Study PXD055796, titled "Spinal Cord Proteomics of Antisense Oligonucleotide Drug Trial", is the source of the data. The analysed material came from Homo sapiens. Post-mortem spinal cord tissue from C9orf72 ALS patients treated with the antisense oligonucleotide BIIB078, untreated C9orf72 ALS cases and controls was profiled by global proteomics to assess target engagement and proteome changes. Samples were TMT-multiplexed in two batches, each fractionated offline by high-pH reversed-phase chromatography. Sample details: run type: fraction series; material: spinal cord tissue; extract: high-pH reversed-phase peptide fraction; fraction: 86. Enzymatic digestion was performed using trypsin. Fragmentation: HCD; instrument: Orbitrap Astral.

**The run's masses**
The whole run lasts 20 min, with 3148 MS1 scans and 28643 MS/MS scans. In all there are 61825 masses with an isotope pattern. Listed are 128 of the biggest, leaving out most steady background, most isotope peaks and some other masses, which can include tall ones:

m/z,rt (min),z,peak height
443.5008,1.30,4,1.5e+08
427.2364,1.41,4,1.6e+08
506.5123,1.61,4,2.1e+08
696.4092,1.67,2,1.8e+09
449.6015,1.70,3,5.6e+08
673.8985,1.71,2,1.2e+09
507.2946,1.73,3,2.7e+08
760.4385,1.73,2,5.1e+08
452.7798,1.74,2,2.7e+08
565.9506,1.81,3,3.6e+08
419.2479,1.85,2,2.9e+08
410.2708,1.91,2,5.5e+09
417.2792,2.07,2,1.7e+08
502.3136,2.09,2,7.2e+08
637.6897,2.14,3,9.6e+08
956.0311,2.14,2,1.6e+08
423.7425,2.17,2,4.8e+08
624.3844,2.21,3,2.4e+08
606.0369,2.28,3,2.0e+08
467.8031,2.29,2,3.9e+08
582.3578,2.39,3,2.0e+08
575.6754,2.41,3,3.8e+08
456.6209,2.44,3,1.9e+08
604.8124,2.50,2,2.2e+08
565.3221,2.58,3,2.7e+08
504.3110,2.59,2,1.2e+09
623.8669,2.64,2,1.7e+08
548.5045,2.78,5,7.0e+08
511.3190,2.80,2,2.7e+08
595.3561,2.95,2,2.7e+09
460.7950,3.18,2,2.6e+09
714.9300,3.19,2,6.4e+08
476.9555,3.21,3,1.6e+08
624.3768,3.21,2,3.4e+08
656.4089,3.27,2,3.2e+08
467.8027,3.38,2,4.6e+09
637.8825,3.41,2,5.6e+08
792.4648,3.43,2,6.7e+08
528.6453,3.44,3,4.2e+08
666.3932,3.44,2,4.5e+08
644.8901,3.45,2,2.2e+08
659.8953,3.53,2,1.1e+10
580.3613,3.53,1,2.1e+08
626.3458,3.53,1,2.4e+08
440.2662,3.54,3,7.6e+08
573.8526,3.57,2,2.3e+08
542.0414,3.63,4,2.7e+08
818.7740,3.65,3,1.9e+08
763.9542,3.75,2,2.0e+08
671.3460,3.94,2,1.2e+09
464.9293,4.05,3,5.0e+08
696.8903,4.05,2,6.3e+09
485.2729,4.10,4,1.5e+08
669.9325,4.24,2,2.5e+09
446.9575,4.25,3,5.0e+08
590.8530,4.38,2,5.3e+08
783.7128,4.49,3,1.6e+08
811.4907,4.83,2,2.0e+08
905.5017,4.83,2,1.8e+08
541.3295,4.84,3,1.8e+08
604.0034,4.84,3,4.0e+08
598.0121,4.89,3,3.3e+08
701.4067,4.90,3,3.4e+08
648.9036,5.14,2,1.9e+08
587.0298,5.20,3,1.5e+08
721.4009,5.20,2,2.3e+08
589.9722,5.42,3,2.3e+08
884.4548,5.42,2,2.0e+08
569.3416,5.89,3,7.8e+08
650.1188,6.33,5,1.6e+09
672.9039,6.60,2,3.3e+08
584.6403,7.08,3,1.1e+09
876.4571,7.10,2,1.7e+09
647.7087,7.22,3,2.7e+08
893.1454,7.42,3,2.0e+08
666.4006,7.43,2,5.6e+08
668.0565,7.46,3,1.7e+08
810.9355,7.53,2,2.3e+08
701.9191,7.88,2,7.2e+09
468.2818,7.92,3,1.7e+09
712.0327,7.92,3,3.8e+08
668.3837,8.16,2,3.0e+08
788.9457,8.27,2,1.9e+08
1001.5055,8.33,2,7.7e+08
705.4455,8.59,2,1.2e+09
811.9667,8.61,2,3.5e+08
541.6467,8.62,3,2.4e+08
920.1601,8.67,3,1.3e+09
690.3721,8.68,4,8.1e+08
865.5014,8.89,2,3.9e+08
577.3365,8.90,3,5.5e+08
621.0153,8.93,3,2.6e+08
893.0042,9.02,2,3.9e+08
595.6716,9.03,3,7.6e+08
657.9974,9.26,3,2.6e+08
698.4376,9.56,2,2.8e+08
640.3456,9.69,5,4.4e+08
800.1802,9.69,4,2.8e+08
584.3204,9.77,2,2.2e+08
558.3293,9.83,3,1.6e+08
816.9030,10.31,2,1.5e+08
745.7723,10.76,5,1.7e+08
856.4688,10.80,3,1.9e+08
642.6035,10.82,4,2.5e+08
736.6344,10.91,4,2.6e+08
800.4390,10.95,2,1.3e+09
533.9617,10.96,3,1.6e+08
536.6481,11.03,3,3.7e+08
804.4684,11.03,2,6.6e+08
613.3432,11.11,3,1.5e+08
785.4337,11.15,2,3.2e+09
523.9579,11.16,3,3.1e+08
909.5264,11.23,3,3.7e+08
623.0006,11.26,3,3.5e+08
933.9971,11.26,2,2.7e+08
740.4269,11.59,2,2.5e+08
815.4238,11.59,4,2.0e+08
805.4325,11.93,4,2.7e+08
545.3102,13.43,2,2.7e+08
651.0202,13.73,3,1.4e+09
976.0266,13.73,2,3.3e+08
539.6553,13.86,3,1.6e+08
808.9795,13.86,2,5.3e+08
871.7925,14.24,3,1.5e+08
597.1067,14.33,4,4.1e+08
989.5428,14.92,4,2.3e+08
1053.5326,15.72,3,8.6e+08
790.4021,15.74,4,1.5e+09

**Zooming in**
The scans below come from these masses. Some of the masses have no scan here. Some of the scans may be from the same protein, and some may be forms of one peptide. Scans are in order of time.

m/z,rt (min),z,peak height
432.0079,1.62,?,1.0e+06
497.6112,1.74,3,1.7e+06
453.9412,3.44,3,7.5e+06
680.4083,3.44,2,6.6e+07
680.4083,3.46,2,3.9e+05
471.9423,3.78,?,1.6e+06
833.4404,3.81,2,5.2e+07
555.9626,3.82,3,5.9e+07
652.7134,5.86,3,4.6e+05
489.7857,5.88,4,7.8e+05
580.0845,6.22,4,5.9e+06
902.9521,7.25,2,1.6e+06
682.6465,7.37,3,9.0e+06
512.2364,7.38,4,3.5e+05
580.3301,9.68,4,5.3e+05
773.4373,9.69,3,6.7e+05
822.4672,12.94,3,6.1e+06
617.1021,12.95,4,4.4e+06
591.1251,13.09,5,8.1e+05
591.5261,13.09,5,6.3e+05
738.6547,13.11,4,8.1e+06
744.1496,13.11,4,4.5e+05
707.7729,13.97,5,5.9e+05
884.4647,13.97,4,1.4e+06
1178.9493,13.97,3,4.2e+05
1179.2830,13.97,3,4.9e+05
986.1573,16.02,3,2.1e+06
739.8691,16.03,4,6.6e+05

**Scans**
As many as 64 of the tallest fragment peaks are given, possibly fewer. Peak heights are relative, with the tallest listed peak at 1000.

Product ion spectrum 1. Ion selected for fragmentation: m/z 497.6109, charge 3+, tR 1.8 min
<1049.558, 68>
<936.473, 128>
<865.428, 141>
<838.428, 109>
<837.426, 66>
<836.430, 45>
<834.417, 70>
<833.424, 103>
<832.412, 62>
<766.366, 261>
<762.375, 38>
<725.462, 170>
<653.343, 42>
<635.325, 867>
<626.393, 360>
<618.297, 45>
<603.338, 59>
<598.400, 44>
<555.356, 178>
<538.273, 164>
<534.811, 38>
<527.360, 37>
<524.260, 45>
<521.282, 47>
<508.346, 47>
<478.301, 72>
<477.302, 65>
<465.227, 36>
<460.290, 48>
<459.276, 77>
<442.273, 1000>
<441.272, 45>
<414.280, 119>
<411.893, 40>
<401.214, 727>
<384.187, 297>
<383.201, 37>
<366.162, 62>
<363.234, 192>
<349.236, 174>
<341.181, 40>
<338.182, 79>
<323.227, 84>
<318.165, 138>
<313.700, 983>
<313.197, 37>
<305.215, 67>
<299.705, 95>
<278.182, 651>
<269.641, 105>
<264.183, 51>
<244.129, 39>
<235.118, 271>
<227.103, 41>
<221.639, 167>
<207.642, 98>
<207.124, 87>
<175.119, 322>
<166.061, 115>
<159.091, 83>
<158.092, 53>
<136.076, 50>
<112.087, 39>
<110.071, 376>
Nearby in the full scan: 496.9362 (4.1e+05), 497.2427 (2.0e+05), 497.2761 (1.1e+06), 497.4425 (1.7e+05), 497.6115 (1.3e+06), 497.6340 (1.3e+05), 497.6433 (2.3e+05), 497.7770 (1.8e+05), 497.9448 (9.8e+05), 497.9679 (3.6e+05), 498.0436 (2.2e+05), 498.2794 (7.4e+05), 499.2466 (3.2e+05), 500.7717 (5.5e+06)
Matched peaks: 110.07 = imm(H) | 112.09 = imm(R-NH3) | 158.09 = y(1)-NH3 | 175.12 = y(1) | 207.12 = internal PH-CO | 221.64 = b(1)(2+) | 227.10 = internal PE | 235.12 = internal PH | 269.64 = y(4)(2+) | 278.18 = b(2)(2+) | 305.22 = intact tag | 313.70 = b(3)(2+) | 318.17 = y(5)(2+) | 363.23 = b(4)(2+) | 383.20 = y(3)-H2O | 384.19 = y(3)-NH3 | 401.21 = y(3) | 414.28 = a(1) | 442.27 = b(1) | 465.23 = internal VMPH | 527.36 = a(2) | 538.27 = y(4) | 555.36 = b(2) | 598.40 = a(3) | 618.30 = y(5)-NH3 | 626.39 = b(3) | 635.33 = y(5) | 725.46 = b(4) | 766.37 = y(6) | 865.43 = y(7) | 936.47 = y(8) | 1049.56 = y(9)
Matches:
* [TMTpro]-HLAVMPHPER - 99%

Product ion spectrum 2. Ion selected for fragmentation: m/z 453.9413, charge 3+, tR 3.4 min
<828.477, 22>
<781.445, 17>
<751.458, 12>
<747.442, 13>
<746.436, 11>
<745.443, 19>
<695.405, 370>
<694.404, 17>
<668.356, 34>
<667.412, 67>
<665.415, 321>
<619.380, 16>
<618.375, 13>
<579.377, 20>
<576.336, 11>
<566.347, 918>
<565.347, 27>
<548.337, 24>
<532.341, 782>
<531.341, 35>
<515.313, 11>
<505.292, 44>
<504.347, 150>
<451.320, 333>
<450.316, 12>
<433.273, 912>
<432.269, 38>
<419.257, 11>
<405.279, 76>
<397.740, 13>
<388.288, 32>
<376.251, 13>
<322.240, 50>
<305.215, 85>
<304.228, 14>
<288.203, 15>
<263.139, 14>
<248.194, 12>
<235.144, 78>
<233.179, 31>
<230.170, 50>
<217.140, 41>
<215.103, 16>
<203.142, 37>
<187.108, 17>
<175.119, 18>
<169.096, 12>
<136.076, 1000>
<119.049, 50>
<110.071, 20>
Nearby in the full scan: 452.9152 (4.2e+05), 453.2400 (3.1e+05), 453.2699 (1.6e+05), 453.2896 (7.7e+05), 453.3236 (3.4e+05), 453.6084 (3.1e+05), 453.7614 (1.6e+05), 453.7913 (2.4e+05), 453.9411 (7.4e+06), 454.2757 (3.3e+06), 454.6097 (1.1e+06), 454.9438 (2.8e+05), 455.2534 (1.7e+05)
Matched peaks: 136.08 = imm(Y) | 235.14 = internal VY-CO | 263.14 = internal VY | 305.22 = intact tag | 376.25 = b(1) | 405.28 = a(2) | 433.27 = b(2) | 451.32 = y(1) | 504.35 = a(3) | 532.34 = b(3) | 548.34 = y(2)-H2O | 566.35 = y(2) | 667.41 = a(4) | 695.41 = b(4)
Matches:
* [TMTpro]-AGVYPDK[TMTpro] selected as M+2 - 90%

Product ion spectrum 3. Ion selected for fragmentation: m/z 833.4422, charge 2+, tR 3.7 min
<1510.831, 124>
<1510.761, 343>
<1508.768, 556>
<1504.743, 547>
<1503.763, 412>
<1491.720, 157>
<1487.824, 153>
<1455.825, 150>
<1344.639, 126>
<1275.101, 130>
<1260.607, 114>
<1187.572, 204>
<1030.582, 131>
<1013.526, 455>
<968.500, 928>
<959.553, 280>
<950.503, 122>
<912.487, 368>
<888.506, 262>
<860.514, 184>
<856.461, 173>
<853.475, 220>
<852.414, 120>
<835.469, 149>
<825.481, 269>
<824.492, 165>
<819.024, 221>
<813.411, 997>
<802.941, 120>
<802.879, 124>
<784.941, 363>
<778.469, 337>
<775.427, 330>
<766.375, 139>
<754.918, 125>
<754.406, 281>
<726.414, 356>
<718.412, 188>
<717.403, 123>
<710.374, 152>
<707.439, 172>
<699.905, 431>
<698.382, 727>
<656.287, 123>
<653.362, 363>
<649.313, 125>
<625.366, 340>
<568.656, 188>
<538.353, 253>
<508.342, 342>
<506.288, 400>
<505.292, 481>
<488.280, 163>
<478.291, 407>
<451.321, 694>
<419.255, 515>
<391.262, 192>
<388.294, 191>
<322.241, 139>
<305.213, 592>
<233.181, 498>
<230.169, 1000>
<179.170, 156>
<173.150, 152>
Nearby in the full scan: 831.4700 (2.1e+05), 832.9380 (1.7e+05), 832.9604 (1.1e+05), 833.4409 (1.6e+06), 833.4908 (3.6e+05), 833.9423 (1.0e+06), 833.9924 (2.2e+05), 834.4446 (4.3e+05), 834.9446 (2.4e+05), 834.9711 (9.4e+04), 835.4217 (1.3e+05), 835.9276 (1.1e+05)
Matched peaks: 305.21 = intact tag | 391.26 = a(1) | 419.26 = b(1) | 451.32 = y(1) | 478.29 = a(2) | 488.28 = b(2)-H2O | 506.29 = b(2) | 538.35 = y(2) | 625.37 = a(3) | 653.36 = b(3) | 698.38 = y(3) | 726.41 = a(4) | 754.41 = b(4) | 813.41 = y(4) | 825.48 = a(5) | 835.47 = b(5)-H2O | 853.48 = b(5) | 912.49 = y(5) | 968.50 = b(6) | 1013.53 = y(6)
Matches:
* [TMTpro]-NSFTVDC[Carbamidomethyl]SK[TMTpro] - 99%

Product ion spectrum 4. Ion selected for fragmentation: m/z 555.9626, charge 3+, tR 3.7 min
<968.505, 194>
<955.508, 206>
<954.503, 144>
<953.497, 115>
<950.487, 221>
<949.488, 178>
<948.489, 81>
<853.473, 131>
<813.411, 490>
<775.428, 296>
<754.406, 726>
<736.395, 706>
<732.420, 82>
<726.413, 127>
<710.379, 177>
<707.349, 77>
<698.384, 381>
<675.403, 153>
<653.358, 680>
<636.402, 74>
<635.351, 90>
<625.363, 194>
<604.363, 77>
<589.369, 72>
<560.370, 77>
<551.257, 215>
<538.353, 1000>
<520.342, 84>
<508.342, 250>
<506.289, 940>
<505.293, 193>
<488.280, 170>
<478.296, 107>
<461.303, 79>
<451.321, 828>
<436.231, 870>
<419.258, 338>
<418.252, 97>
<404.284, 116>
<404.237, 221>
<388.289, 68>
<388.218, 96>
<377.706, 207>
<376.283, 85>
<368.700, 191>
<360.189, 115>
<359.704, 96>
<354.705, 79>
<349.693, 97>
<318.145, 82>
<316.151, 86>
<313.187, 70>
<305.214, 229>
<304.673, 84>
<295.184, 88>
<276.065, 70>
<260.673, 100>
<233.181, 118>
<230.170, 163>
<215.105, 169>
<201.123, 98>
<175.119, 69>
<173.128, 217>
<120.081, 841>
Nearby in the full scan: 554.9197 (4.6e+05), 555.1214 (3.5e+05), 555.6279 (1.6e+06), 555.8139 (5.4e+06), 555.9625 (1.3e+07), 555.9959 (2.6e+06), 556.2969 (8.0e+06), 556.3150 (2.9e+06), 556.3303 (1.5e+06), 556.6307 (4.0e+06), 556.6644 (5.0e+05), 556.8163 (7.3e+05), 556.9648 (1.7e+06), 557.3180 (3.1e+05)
Same neutral mass as scan 3, at another charge and at about the same time. Shared peaks include scan 3's b(3), b(4), b(5), b(6), y(1), y(2), y(3) and y(4).
Matched peaks: 120.08 = imm(F) | 173.13 = internal TV-CO | 201.12 = internal TV | 215.11 = internal VD | 260.67 = y(2)-H2O(2+) | 276.07 = internal DC[Carbamidomethyl] | 305.21 = intact tag | 316.15 = internal TVD | 349.69 = y(3)(2+) | 419.26 = b(1) | 451.32 = y(1) | 478.30 = a(2) | 488.28 = b(2)-H2O | 506.29 = b(2) | 520.34 = y(2)-H2O | 538.35 = y(2) | 625.36 = a(3) | 635.35 = b(3)-H2O | 653.36 = b(3) | 698.38 = y(3) | 726.41 = a(4) | 736.40 = b(4)-H2O | 754.41 = b(4) | 813.41 = y(4) | 853.47 = b(5) | 950.49 = b(6)-H2O | 968.51 = b(6)
Matches:
* [TMTpro]-NSFTVDC[Carbamidomethyl]SK[TMTpro] - 99%

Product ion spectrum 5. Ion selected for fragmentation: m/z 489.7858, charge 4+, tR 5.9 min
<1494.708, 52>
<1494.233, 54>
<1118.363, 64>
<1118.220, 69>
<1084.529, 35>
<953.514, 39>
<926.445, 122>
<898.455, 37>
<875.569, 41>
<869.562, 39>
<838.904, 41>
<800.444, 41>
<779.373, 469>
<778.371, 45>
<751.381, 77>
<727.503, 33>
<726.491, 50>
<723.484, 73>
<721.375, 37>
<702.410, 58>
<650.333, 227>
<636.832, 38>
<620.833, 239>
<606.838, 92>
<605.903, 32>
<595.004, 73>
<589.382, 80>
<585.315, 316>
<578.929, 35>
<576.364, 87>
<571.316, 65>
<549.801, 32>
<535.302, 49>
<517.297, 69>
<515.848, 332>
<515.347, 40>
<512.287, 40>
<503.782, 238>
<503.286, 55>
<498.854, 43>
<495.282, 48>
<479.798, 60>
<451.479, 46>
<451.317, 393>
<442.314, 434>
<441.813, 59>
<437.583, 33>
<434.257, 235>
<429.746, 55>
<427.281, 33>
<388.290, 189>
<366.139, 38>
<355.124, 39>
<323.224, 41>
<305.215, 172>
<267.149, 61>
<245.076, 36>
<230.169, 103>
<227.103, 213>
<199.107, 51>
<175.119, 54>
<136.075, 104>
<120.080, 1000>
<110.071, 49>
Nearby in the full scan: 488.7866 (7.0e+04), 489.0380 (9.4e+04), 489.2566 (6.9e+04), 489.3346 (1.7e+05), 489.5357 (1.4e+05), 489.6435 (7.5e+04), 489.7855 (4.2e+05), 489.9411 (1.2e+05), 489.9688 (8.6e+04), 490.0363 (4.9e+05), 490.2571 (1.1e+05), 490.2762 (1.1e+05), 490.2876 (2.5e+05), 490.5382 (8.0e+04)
Matched peaks: 120.08 = imm(F) | 245.08 = internal DE | 305.22 = intact tag | 434.26 = b(1) | 442.31 = y(2)(2+) | 451.32 = y(1) | 515.85 = y(3)(2+) | 517.30 = b(2)-H2O | 535.30 = b(2) | 589.38 = y(4)(2+) | 650.33 = b(3) | 702.41 = y(6)-H2O(2+) | 751.38 = a(4) | 779.37 = b(4) | 926.45 = b(5)
Matches:
* [TMTpro]-ETDEFFK[TMTpro]K[TMTpro] - 99%

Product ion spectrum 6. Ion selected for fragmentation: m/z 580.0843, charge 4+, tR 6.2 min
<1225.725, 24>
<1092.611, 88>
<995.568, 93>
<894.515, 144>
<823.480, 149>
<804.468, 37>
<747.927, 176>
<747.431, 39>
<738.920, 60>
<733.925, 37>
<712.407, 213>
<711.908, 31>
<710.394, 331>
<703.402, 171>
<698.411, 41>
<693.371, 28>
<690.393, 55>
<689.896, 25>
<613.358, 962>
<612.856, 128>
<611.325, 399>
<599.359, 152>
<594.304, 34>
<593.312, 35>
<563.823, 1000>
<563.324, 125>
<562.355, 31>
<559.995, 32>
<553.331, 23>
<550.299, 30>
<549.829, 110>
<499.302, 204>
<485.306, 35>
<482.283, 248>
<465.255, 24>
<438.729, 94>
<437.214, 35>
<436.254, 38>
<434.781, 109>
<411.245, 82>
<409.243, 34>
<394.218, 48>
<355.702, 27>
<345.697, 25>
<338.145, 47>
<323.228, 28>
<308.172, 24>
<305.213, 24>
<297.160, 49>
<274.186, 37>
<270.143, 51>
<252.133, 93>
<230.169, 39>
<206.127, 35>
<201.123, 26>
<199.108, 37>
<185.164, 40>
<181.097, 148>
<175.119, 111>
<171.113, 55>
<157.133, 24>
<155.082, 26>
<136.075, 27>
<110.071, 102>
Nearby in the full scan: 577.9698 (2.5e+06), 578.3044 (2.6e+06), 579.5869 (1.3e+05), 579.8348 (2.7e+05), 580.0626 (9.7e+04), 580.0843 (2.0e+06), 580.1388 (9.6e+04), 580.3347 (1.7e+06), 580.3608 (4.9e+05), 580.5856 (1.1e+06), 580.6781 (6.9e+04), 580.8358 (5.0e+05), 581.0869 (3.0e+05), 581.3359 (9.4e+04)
Matched peaks: 110.07 = imm(H) | 171.11 = internal PT-CO | 175.12 = y(1) | 181.10 = internal PT-H2O | 199.11 = internal PT | 206.13 = y(3)(2+) | 252.13 = internal PTA-H2O | 270.14 = internal PTA | 274.19 = y(2) | 297.16 = y(5)-H2O(2+) | 305.21 = intact tag | 308.17 = internal AHV | 338.15 = internal EAH | 355.70 = y(6)(2+) | 394.22 = y(3)-NH3 | 411.25 = y(3) | 434.78 = b(2)(2+) | 436.25 = b(1) | 437.21 = internal VEAH | 465.26 = y(4)-NH3 | 482.28 = y(4) | 499.30 = b(3)(2+) | 562.36 = internal K[TMTpro]E | 563.82 = b(4)(2+) | 593.31 = y(5)-H2O | 594.30 = y(5)-NH3 | 611.33 = y(5) | 613.36 = b(5)(2+) | 693.37 = y(6)-NH3 | 703.40 = b(7)-H2O(2+) | 710.39 = y(6) | 712.41 = b(7)(2+) | 738.92 = b(8)-H2O(2+) | 747.93 = b(8)(2+) | 804.47 = b(9)(2+) | 823.48 = y(7) | 894.52 = y(8) | 995.57 = y(9) | 1092.61 = y(10)
Matches:
* [TMTpro]-MK[TMTpro]EEVPTALVEAHVR - 99%

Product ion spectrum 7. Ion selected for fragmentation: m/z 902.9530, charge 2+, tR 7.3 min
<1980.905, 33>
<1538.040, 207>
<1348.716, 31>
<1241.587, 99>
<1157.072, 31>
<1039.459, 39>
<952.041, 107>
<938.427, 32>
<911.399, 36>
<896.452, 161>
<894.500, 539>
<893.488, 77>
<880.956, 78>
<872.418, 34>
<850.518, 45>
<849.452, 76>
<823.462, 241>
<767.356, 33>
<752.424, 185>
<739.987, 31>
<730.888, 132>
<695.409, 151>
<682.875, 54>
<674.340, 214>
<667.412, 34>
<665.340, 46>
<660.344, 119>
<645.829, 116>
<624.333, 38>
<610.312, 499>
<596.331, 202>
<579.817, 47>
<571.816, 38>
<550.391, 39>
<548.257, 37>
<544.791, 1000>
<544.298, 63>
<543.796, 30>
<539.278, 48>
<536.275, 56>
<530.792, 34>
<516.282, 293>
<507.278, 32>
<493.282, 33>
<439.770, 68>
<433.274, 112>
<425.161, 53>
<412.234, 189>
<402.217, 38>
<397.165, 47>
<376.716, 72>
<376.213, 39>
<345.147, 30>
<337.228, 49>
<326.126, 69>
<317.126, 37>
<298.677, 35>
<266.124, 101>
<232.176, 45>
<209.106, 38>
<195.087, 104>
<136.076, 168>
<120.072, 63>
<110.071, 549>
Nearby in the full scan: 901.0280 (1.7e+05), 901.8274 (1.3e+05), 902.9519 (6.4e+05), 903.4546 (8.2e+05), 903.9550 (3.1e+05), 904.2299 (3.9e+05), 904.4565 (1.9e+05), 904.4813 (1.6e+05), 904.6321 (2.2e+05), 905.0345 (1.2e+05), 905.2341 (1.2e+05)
Matched peaks: 110.07 = imm(H) | 136.08 = imm(Y) | 195.09 = internal HG | 266.12 = internal AHG | 317.13 = internal GMAG | 326.13 = internal HGM | 345.15 = y(2) | 397.17 = internal AHGM | 433.27 = b(1) | 507.28 = b(7)-H2O(2+) | 516.28 = b(7)(2+) | 536.28 = b(8)-NH3(2+) | 544.79 = b(8)(2+) | 596.33 = b(2) | 610.31 = b(9)(2+) | 645.83 = b(10)(2+) | 665.34 = b(11)-H2O(2+) | 667.41 = a(3) | 674.34 = b(11)(2+) | 695.41 = b(3) | 730.89 = b(12)(2+) | 752.42 = b(4) | 823.46 = b(5) | 894.50 = b(6) | 911.40 = y(8)
Matches:
* [TMTpro]-QYVGAAHGMAGIYY - 99%

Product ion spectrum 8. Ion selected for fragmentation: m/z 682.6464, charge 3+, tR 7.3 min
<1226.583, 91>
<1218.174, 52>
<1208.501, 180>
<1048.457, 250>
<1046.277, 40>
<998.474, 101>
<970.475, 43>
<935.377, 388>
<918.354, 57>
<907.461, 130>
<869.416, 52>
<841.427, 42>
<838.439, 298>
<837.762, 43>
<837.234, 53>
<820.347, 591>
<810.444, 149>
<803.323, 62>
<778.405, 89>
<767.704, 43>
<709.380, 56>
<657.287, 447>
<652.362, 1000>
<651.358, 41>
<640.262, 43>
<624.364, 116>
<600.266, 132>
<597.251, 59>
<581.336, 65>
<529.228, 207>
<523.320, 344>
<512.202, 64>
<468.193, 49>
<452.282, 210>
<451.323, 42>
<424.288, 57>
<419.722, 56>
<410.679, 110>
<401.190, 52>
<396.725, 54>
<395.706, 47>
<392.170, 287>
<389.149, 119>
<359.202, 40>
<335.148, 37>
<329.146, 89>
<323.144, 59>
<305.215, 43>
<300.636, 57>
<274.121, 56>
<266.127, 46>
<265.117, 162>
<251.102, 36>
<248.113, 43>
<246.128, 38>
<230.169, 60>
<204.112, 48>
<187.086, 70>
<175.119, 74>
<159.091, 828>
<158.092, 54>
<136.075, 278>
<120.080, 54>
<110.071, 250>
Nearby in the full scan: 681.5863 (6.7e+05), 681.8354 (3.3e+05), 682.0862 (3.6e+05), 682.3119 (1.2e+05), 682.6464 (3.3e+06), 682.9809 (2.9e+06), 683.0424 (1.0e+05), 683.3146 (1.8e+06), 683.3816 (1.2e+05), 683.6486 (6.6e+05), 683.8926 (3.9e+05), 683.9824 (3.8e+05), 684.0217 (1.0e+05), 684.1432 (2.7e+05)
Matched peaks: 110.07 = imm(H) | 120.08 = imm(F) | 136.08 = imm(Y) | 158.09 = y(1)-NH3 | 159.09 = imm(W) | 175.12 = y(1) | 246.13 = internal C[Carbamidomethyl]L-CO | 265.12 = y(4)(2+) | 266.13 = internal GAH | 274.12 = internal C[Carbamidomethyl]L | 300.64 = y(5)(2+) | 305.22 = intact tag | 323.14 = internal GAHG | 329.15 = y(6)(2+) | 335.15 = y(2) | 389.15 = internal C[Carbamidomethyl]LD | 392.17 = y(3) | 410.68 = y(7)(2+) | 424.29 = a(1) | 452.28 = b(1) | 468.19 = y(8)(2+) | 512.20 = y(4)-NH3 | 523.32 = b(2) | 529.23 = y(4) | 600.27 = y(5) | 624.36 = a(3) | 640.26 = y(6)-NH3 | 652.36 = b(3) | 657.29 = y(6) | 803.32 = y(7)-NH3 | 810.44 = a(4) | 820.35 = y(7) | 838.44 = b(4) | 918.35 = y(8)-NH3 | 935.38 = y(8) | 970.48 = a(5) | 998.47 = b(5) | 1048.46 = y(9) | 1208.50 = y(10) | 1226.58 = b(7)
Matches:
* [TMTpro]-FAEWC[Carbamidomethyl]LDYGAHGC[Carbamidomethyl]R - 99%

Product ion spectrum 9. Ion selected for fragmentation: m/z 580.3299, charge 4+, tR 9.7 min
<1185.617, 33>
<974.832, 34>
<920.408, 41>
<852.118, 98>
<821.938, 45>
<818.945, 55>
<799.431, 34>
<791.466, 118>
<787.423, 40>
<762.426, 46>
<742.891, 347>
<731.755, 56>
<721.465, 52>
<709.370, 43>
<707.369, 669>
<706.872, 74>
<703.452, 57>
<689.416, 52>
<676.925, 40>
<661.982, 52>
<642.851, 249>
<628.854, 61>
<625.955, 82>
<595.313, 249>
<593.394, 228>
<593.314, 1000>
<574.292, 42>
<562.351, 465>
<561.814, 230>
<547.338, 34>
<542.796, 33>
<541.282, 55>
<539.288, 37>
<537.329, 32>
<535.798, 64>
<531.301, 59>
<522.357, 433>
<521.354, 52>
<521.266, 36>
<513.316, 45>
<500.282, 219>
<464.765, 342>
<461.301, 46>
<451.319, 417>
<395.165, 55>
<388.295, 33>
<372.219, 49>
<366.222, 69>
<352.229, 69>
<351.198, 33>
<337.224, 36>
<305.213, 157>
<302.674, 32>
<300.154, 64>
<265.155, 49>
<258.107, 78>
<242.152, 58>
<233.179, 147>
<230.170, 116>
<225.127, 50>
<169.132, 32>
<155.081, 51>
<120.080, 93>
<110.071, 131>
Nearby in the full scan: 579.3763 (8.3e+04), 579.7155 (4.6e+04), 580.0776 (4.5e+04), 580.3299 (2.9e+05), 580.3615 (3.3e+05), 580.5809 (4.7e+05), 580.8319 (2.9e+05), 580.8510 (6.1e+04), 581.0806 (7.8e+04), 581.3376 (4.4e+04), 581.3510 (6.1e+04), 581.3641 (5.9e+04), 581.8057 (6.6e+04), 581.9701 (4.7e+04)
Matched peaks: 110.07 = imm(H) | 258.11 = internal AAD | 300.15 = internal VEA | 305.21 = intact tag | 395.17 = internal HAAD | 451.32 = y(1) | 464.77 = b(5)(2+) | 500.28 = b(6)(2+) | 522.36 = y(2) | 535.80 = b(7)(2+) | 547.34 = b(2) | 593.31 = b(8)(2+) | 593.39 = y(3) | 642.85 = b(9)(2+) | 707.37 = b(10)(2+) | 742.89 = b(11)(2+) | 791.47 = b(4) | 799.43 = b(12)(2+) | 1185.62 = b(8)
Matches:
* [TMTpro]-ELMLHAADVEALQAAK[TMTpro] - 99%

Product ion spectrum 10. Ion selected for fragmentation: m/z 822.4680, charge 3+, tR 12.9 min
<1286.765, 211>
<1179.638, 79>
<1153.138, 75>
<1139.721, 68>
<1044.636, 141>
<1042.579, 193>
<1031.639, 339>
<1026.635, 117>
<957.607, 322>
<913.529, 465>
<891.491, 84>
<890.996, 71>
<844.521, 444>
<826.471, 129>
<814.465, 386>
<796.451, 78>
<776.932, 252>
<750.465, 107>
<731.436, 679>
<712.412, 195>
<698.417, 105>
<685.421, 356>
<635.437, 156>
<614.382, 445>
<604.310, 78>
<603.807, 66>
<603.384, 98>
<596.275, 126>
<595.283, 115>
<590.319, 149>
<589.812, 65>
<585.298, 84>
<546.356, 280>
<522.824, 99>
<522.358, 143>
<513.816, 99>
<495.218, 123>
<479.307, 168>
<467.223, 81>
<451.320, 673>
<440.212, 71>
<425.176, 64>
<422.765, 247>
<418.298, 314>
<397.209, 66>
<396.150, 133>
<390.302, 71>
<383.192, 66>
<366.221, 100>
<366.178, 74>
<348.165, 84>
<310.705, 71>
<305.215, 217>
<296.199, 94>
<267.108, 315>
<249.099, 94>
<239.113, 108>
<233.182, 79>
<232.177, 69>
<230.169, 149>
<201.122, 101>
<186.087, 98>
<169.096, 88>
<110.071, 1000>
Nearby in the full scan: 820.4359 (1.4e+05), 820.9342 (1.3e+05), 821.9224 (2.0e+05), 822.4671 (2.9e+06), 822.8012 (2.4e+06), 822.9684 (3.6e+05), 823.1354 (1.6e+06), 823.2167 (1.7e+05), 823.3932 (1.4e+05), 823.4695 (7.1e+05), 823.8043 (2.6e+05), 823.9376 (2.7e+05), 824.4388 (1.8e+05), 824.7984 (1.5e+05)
Matched peaks: 110.07 = imm(H) | 186.09 = internal QG | 201.12 = internal LS | 239.11 = internal EH-CO | 249.10 = internal EH-H2O | 267.11 = internal EH | 305.22 = intact tag | 348.17 = internal HEV-H2O | 366.18 = internal HEV | 390.30 = a(1) | 396.15 = internal EHE | 418.30 = b(1) | 451.32 = y(1) | 467.22 = internal SIEH | 495.22 = internal EHEV | 546.36 = b(2) | 590.32 = y(7)(2+) | 603.38 = b(3) | 614.38 = y(2) | 685.42 = y(3) | 712.41 = b(10)(2+) | 731.44 = b(4) | 776.93 = b(11)(2+) | 796.45 = y(4)-H2O | 814.47 = y(4) | 826.47 = b(12)(2+) | 844.52 = b(5) | 891.00 = b(13)(2+) | 891.49 = b(13)(2+)+i | 913.53 = y(5) | 957.61 = b(6) | 1026.64 = b(7)-H2O | 1042.58 = y(6) | 1044.64 = b(7) | 1139.72 = b(8)-H2O | 1179.64 = y(7) | 1286.77 = b(9)
Matches:
* [TMTpro]-LQGQLLSIEHEVEAYK[TMTpro] - 99%

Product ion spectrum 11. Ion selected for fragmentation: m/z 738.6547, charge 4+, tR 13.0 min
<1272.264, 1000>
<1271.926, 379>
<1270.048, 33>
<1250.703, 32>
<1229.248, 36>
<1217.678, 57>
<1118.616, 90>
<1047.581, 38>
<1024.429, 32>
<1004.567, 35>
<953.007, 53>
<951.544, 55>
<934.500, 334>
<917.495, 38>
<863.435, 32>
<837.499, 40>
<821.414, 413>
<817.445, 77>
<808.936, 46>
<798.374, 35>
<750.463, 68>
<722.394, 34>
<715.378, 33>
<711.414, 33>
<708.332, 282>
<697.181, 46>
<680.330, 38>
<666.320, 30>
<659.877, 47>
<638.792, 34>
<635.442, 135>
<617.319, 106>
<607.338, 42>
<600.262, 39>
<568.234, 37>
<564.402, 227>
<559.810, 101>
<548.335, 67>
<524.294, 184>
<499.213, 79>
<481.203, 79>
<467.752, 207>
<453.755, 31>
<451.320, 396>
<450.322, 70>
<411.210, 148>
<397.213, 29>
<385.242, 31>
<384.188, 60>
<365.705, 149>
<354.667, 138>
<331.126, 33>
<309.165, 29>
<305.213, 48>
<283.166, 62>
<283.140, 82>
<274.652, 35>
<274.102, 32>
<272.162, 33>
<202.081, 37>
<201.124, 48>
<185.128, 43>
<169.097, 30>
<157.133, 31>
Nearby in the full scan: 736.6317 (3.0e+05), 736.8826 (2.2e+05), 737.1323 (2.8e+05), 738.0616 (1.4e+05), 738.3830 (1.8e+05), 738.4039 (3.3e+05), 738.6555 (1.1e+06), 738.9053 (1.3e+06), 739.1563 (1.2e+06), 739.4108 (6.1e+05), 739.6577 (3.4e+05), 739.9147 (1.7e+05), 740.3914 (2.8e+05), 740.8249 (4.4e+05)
Matched peaks: 272.16 = internal AVT | 274.10 = internal SDA | 283.14 = internal PAN | 305.21 = intact tag | 331.13 = internal NTD | 384.19 = internal TPAN | 385.24 = internal LAVT | 451.32 = y(1) | 499.21 = internal PANTD | 564.40 = y(2) | 635.44 = y(3) | 680.33 = a(3) | 708.33 = b(3) | 750.46 = y(4) | 808.94 = y(13)-NH3(2+) | 817.45 = y(13)(2+) | 821.41 = b(4) | 837.50 = y(5) | 917.50 = y(15)(2+) | 934.50 = b(5) | 951.54 = y(6) | 953.01 = y(16)(2+) | 1004.57 = y(7)-H2O | 1047.58 = b(6) | 1118.62 = b(7) | 1217.68 = b(8) | 1250.70 = y(9)
Matches:
* [TMTpro]-ENC[Carbamidomethyl]LILAVTPANTDLANSDALK[TMTpro] - 99%

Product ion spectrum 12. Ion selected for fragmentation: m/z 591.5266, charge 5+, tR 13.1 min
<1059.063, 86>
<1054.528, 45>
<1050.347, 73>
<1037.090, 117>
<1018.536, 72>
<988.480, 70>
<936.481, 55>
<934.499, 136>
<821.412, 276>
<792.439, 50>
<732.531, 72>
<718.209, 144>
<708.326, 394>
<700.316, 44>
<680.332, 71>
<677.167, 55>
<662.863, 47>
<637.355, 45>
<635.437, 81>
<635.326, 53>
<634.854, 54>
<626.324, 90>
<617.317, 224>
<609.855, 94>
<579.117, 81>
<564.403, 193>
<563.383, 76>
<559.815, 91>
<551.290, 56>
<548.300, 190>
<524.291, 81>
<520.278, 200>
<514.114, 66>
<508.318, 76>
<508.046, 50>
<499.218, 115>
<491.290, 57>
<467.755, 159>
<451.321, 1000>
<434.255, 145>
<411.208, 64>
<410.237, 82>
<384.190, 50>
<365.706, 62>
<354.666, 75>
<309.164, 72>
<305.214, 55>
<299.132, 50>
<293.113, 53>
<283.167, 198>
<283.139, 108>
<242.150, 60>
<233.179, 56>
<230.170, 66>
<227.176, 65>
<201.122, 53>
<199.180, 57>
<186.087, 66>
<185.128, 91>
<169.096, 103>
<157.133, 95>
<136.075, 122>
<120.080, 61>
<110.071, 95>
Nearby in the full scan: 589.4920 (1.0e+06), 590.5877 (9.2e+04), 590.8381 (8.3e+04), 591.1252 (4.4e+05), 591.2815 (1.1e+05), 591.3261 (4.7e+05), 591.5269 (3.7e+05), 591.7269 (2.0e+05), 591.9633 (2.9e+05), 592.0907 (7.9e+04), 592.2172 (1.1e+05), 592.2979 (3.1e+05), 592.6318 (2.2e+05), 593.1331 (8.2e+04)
Matched peaks: 283.14 = internal PAN | 305.21 = intact tag | 434.26 = b(1) | 451.32 = y(1) | 467.76 = y(6)-NH3(2+) | 548.30 = b(2) | 559.82 = y(8)-NH3(2+) | 564.40 = y(2) | 635.44 = y(3) | 680.33 = a(3) | 708.33 = b(3) | 821.41 = b(4) | 934.50 = b(5)
Matches:
* [TMTpro]-ENC[Carbamidomethyl]LILAVTPANTDLANSDALK[TMTpro] selected as M+2 - 90%

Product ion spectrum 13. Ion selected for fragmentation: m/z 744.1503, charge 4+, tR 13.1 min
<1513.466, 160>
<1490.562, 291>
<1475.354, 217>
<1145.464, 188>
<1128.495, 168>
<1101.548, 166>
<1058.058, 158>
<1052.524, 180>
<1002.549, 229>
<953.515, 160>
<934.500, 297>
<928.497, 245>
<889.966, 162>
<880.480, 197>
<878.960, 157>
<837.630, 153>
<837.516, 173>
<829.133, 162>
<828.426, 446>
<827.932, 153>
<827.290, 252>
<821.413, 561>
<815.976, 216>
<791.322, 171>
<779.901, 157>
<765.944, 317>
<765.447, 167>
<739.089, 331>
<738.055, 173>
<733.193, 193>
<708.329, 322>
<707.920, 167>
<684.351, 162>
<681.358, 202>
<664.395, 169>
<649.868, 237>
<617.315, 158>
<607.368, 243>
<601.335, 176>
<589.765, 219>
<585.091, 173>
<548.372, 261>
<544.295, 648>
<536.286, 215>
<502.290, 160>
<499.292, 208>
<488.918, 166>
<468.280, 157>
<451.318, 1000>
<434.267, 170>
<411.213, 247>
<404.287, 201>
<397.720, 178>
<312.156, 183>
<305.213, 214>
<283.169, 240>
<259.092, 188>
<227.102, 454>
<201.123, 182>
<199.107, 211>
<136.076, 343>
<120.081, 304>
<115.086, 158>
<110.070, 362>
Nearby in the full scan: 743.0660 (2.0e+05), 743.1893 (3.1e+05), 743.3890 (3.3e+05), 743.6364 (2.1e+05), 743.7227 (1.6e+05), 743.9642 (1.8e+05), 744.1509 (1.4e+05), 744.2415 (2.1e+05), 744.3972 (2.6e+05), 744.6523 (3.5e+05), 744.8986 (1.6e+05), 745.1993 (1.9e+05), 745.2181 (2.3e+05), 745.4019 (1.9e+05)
Matched peaks: 305.21 = intact tag | 451.32 = y(1) | 708.33 = b(3) | 779.90 = y(12)(2+) | 821.41 = b(4) | 828.43 = y(13)(2+) | 878.96 = y(14)(2+) | 928.50 = y(15)(2+) | 934.50 = b(5)
Matches:
* [TMTpro]-ENC[Carbamidomethyl]LILAVTPANTDLANSDALK[TMTpro] and a sodium ion in place of a proton (+21.982 Da), position not fixed by the fragments - 40%

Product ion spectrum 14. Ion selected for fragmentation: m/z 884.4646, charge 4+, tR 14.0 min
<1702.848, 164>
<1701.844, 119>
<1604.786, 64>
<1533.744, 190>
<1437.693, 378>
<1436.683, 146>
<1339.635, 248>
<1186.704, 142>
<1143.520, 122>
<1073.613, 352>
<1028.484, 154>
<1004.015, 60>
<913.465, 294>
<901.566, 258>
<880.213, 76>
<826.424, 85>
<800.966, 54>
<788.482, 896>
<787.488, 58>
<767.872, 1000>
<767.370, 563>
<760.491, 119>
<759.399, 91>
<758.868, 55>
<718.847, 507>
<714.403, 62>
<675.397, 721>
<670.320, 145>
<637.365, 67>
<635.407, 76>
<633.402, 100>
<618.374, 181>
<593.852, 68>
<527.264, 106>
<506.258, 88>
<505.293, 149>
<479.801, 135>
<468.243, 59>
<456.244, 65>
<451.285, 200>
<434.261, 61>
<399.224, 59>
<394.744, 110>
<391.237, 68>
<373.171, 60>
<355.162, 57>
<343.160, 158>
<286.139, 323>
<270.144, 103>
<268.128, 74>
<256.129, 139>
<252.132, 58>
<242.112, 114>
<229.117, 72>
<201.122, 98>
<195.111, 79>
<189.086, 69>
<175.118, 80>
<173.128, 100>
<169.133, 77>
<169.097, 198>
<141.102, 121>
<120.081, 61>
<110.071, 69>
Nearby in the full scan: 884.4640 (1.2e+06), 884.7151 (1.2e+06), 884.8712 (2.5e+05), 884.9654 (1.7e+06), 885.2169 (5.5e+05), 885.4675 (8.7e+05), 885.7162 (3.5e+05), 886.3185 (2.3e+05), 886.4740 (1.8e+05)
Matched peaks: 110.07 = imm(H) | 141.10 = internal PA-CO | 169.10 = internal PA | 173.13 = internal IS-CO | 175.12 = y(1) | 189.09 = internal ST | 195.11 = internal PP | 201.12 = internal IS | 229.12 = internal DI | 252.13 = internal TPA-H2O | 270.14 = internal TPA | 286.14 = internal IGD | 373.17 = internal GDIS | 399.22 = internal IIGD | 434.26 = b(1) | 505.29 = b(2) | 506.26 = internal PPPVD | 527.26 = y(4) | 618.37 = b(3) | 670.32 = y(11)(2+) | 675.40 = b(4) | 718.85 = y(12)(2+) | 758.87 = y(13)-NH3(2+) | 760.49 = a(5) | 767.37 = y(13)(2+) | 767.87 = y(13)(2+)+i | 788.48 = b(5) | 826.42 = y(6) | 880.21 = precursor-NH3(4+) | 901.57 = b(6) | 913.47 = y(7) | 1028.48 = y(8) | 1073.61 = b(8) | 1143.52 = y(9) | 1186.70 = b(9) | 1339.64 = y(11) | 1436.68 = y(12) | 1533.74 = y(13) | 1604.79 = y(14) | 1701.84 = y(15) | 1702.85 = y(15)+i
Matches:
* [TMTpro]-EALGIIGDISTATVSTPAPPPVDDSWIQHSR - 99%

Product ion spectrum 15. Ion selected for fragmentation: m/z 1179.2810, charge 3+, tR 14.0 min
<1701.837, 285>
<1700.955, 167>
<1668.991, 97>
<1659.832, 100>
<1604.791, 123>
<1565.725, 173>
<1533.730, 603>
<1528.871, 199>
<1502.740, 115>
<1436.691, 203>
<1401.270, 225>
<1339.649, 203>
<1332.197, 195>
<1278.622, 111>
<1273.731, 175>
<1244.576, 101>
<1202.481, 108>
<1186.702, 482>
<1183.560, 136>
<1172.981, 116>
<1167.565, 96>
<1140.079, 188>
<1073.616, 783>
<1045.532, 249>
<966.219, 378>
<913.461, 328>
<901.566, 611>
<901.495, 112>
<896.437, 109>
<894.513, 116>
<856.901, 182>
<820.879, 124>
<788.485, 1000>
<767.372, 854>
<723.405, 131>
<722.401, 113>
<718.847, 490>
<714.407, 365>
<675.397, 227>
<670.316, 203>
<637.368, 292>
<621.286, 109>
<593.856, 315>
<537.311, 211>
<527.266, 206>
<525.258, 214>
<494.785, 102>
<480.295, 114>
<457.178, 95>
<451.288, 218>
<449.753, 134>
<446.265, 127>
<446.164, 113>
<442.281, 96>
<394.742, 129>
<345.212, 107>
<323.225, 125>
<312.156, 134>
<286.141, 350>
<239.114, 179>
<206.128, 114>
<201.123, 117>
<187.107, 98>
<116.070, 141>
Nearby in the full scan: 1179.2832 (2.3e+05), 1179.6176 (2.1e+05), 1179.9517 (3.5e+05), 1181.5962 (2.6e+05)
Matched peaks: 187.11 = internal VS | 201.12 = internal IS | 286.14 = internal IGD | 312.16 = internal PVD | 527.27 = y(4) | 621.29 = internal PPPVDD | 670.32 = y(11)(2+) | 675.40 = b(4) | 718.85 = y(12)(2+) | 767.37 = y(13)(2+) | 788.49 = b(5) | 896.44 = y(7)-NH3 | 901.57 = b(6) | 913.46 = y(7) | 1045.53 = y(19)(2+) | 1073.62 = b(8) | 1186.70 = b(9) | 1273.73 = b(10) | 1339.65 = y(11) | 1436.69 = y(12) | 1528.87 = b(13)-H2O | 1533.73 = y(13) | 1604.79 = y(14) | 1701.84 = y(15)
Matches:
* [TMTpro]-EALGIIGDISTATVSTPAPPPVDDSWIQHSR selected as M+1 - 90%

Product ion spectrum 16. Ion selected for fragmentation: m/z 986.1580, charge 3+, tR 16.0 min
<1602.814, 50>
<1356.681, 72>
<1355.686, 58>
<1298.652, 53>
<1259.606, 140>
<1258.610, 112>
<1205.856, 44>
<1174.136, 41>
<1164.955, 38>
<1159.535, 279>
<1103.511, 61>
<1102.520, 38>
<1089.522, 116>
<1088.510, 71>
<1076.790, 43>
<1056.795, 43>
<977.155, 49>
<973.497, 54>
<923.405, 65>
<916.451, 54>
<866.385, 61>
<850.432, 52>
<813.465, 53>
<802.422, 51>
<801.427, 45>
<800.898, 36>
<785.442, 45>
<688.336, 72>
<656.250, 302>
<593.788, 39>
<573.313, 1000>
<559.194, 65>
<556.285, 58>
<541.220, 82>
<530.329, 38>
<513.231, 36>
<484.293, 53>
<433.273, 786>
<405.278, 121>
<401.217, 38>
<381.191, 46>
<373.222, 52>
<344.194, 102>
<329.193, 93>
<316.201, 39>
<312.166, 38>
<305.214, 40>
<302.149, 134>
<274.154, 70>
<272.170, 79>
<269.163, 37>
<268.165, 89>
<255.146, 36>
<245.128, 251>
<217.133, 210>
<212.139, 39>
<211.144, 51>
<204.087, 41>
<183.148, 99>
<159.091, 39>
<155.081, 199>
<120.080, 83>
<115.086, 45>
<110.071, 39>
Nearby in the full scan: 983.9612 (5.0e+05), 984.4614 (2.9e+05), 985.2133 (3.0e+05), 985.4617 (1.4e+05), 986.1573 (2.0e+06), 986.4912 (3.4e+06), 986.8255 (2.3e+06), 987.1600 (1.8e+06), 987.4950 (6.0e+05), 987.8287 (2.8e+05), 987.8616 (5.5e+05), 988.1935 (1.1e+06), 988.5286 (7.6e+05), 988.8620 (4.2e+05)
Matched peaks: 120.08 = imm(F) | 155.08 = internal GP | 159.09 = imm(W) | 183.15 = internal PL-CO | 211.14 = internal PL | 217.13 = internal PF-CO | 245.13 = internal PF | 255.15 = y(2)-NH3 | 268.17 = internal PLG | 272.17 = y(2) | 302.15 = internal GPF | 305.21 = intact tag | 312.17 = y(3)-NH3 | 329.19 = y(3) | 344.19 = internal PFV | 381.19 = internal PPW | 401.22 = y(7)(2+) | 405.28 = a(1) | 433.27 = b(1) | 530.33 = b(2) | 541.22 = internal PPWC[Carbamidomethyl] | 556.29 = y(5)-NH3 | 559.19 = internal PWC[Carbamidomethyl]D | 573.31 = y(5) | 656.25 = internal PPWC[Carbamidomethyl]D | 688.34 = y(6) | 801.43 = y(7) | 813.47 = b(4) | 916.45 = y(8) | 973.50 = b(5) | 1088.51 = b(6) | 1102.52 = y(10) | 1159.54 = y(11) | 1258.61 = y(12) | 1259.61 = y(12)+i | 1298.65 = b(8) | 1355.69 = b(9) | 1356.68 = b(9)+i
Matches:
* [TMTpro]-QPPWC[Carbamidomethyl]DPLGPFVVGGEDLDPFGPR - 99%

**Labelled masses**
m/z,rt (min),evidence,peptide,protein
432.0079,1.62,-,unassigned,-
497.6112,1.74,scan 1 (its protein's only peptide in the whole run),[TMTpro]-HLAVMPHPER,PFAS (rests on one peptide)
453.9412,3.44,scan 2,[TMTpro]-AGVYPDK[TMTpro] selected as M+2,DNM3
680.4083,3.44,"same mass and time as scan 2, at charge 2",[TMTpro]-AGVYPDK[TMTpro] selected as M+2,DNM3
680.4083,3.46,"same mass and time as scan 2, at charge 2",[TMTpro]-AGVYPDK[TMTpro] selected as M+2,DNM3
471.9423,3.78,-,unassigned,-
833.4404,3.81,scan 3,[TMTpro]-NSFTVDC[Carbamidomethyl]SK[TMTpro],FLNC
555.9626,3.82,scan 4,[TMTpro]-NSFTVDC[Carbamidomethyl]SK[TMTpro],FLNC
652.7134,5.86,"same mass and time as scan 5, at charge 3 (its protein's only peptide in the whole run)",[TMTpro]-ETDEFFK[TMTpro]K[TMTpro],NHERF1 (rests on one peptide)
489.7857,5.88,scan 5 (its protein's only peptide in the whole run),[TMTpro]-ETDEFFK[TMTpro]K[TMTpro],NHERF1 (rests on one peptide)
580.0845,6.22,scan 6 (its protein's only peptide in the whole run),[TMTpro]-MK[TMTpro]EEVPTALVEAHVR,SMARCC2 (rests on one peptide)
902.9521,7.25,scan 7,[TMTpro]-QYVGAAHGMAGIYY,LANCL2
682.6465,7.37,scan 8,[TMTpro]-FAEWC[Carbamidomethyl]LDYGAHGC[Carbamidomethyl]R,LANCL2
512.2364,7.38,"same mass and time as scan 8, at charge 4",[TMTpro]-FAEWC[Carbamidomethyl]LDYGAHGC[Carbamidomethyl]R,LANCL2
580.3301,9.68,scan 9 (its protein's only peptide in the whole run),[TMTpro]-ELMLHAADVEALQAAK[TMTpro],TPR (rests on one peptide)
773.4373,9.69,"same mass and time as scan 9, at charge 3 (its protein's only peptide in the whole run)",[TMTpro]-ELMLHAADVEALQAAK[TMTpro],TPR (rests on one peptide)
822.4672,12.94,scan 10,[TMTpro]-LQGQLLSIEHEVEAYK[TMTpro],DNM3
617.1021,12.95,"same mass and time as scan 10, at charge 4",[TMTpro]-LQGQLLSIEHEVEAYK[TMTpro],DNM3
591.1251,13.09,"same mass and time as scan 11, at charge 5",[TMTpro]-ENC[Carbamidomethyl]LILAVTPANTDLANSDALK[TMTpro],DNM3
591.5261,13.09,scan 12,[TMTpro]-ENC[Carbamidomethyl]LILAVTPANTDLANSDALK[TMTpro] selected as M+2,DNM3
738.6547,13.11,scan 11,[TMTpro]-ENC[Carbamidomethyl]LILAVTPANTDLANSDALK[TMTpro],DNM3
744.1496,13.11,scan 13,"[TMTpro]-ENC[Carbamidomethyl]LILAVTPANTDLANSDALK[TMTpro] plus a sodium ion in place of a proton (+21.982 Da), site not determined (only a guess)","DNM3, if the peptide is right"
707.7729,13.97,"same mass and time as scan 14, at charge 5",[TMTpro]-EALGIIGDISTATVSTPAPPPVDDSWIQHSR,DNM3
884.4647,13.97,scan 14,[TMTpro]-EALGIIGDISTATVSTPAPPPVDDSWIQHSR,DNM3
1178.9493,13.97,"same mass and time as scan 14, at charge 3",[TMTpro]-EALGIIGDISTATVSTPAPPPVDDSWIQHSR,DNM3
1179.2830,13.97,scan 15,[TMTpro]-EALGIIGDISTATVSTPAPPPVDDSWIQHSR selected as M+1,DNM3
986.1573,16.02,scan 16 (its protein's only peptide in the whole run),[TMTpro]-QPPWC[Carbamidomethyl]DPLGPFVVGGEDLDPFGPR,PSMF1 (rests on one peptide)
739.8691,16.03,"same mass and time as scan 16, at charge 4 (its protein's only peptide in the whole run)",[TMTpro]-QPPWC[Carbamidomethyl]DPLGPFVVGGEDLDPFGPR,PSMF1 (rests on one peptide)

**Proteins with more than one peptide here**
- Scans 2, 10, 11, 12, 14 and 15: 4 peptides of Dynamin-3 (DNM3, Q9UQ16). These scans cover residues 167-188, 300-315, 629-635 and 737-767 of its 869 residues. Scan 13 may belong here too.
- Scans 7 and 8: 2 peptides of LanC-like protein 2 (LANCL2, Q9NS86). These scans cover residues 258-271 and 396-409 of its 450 residues.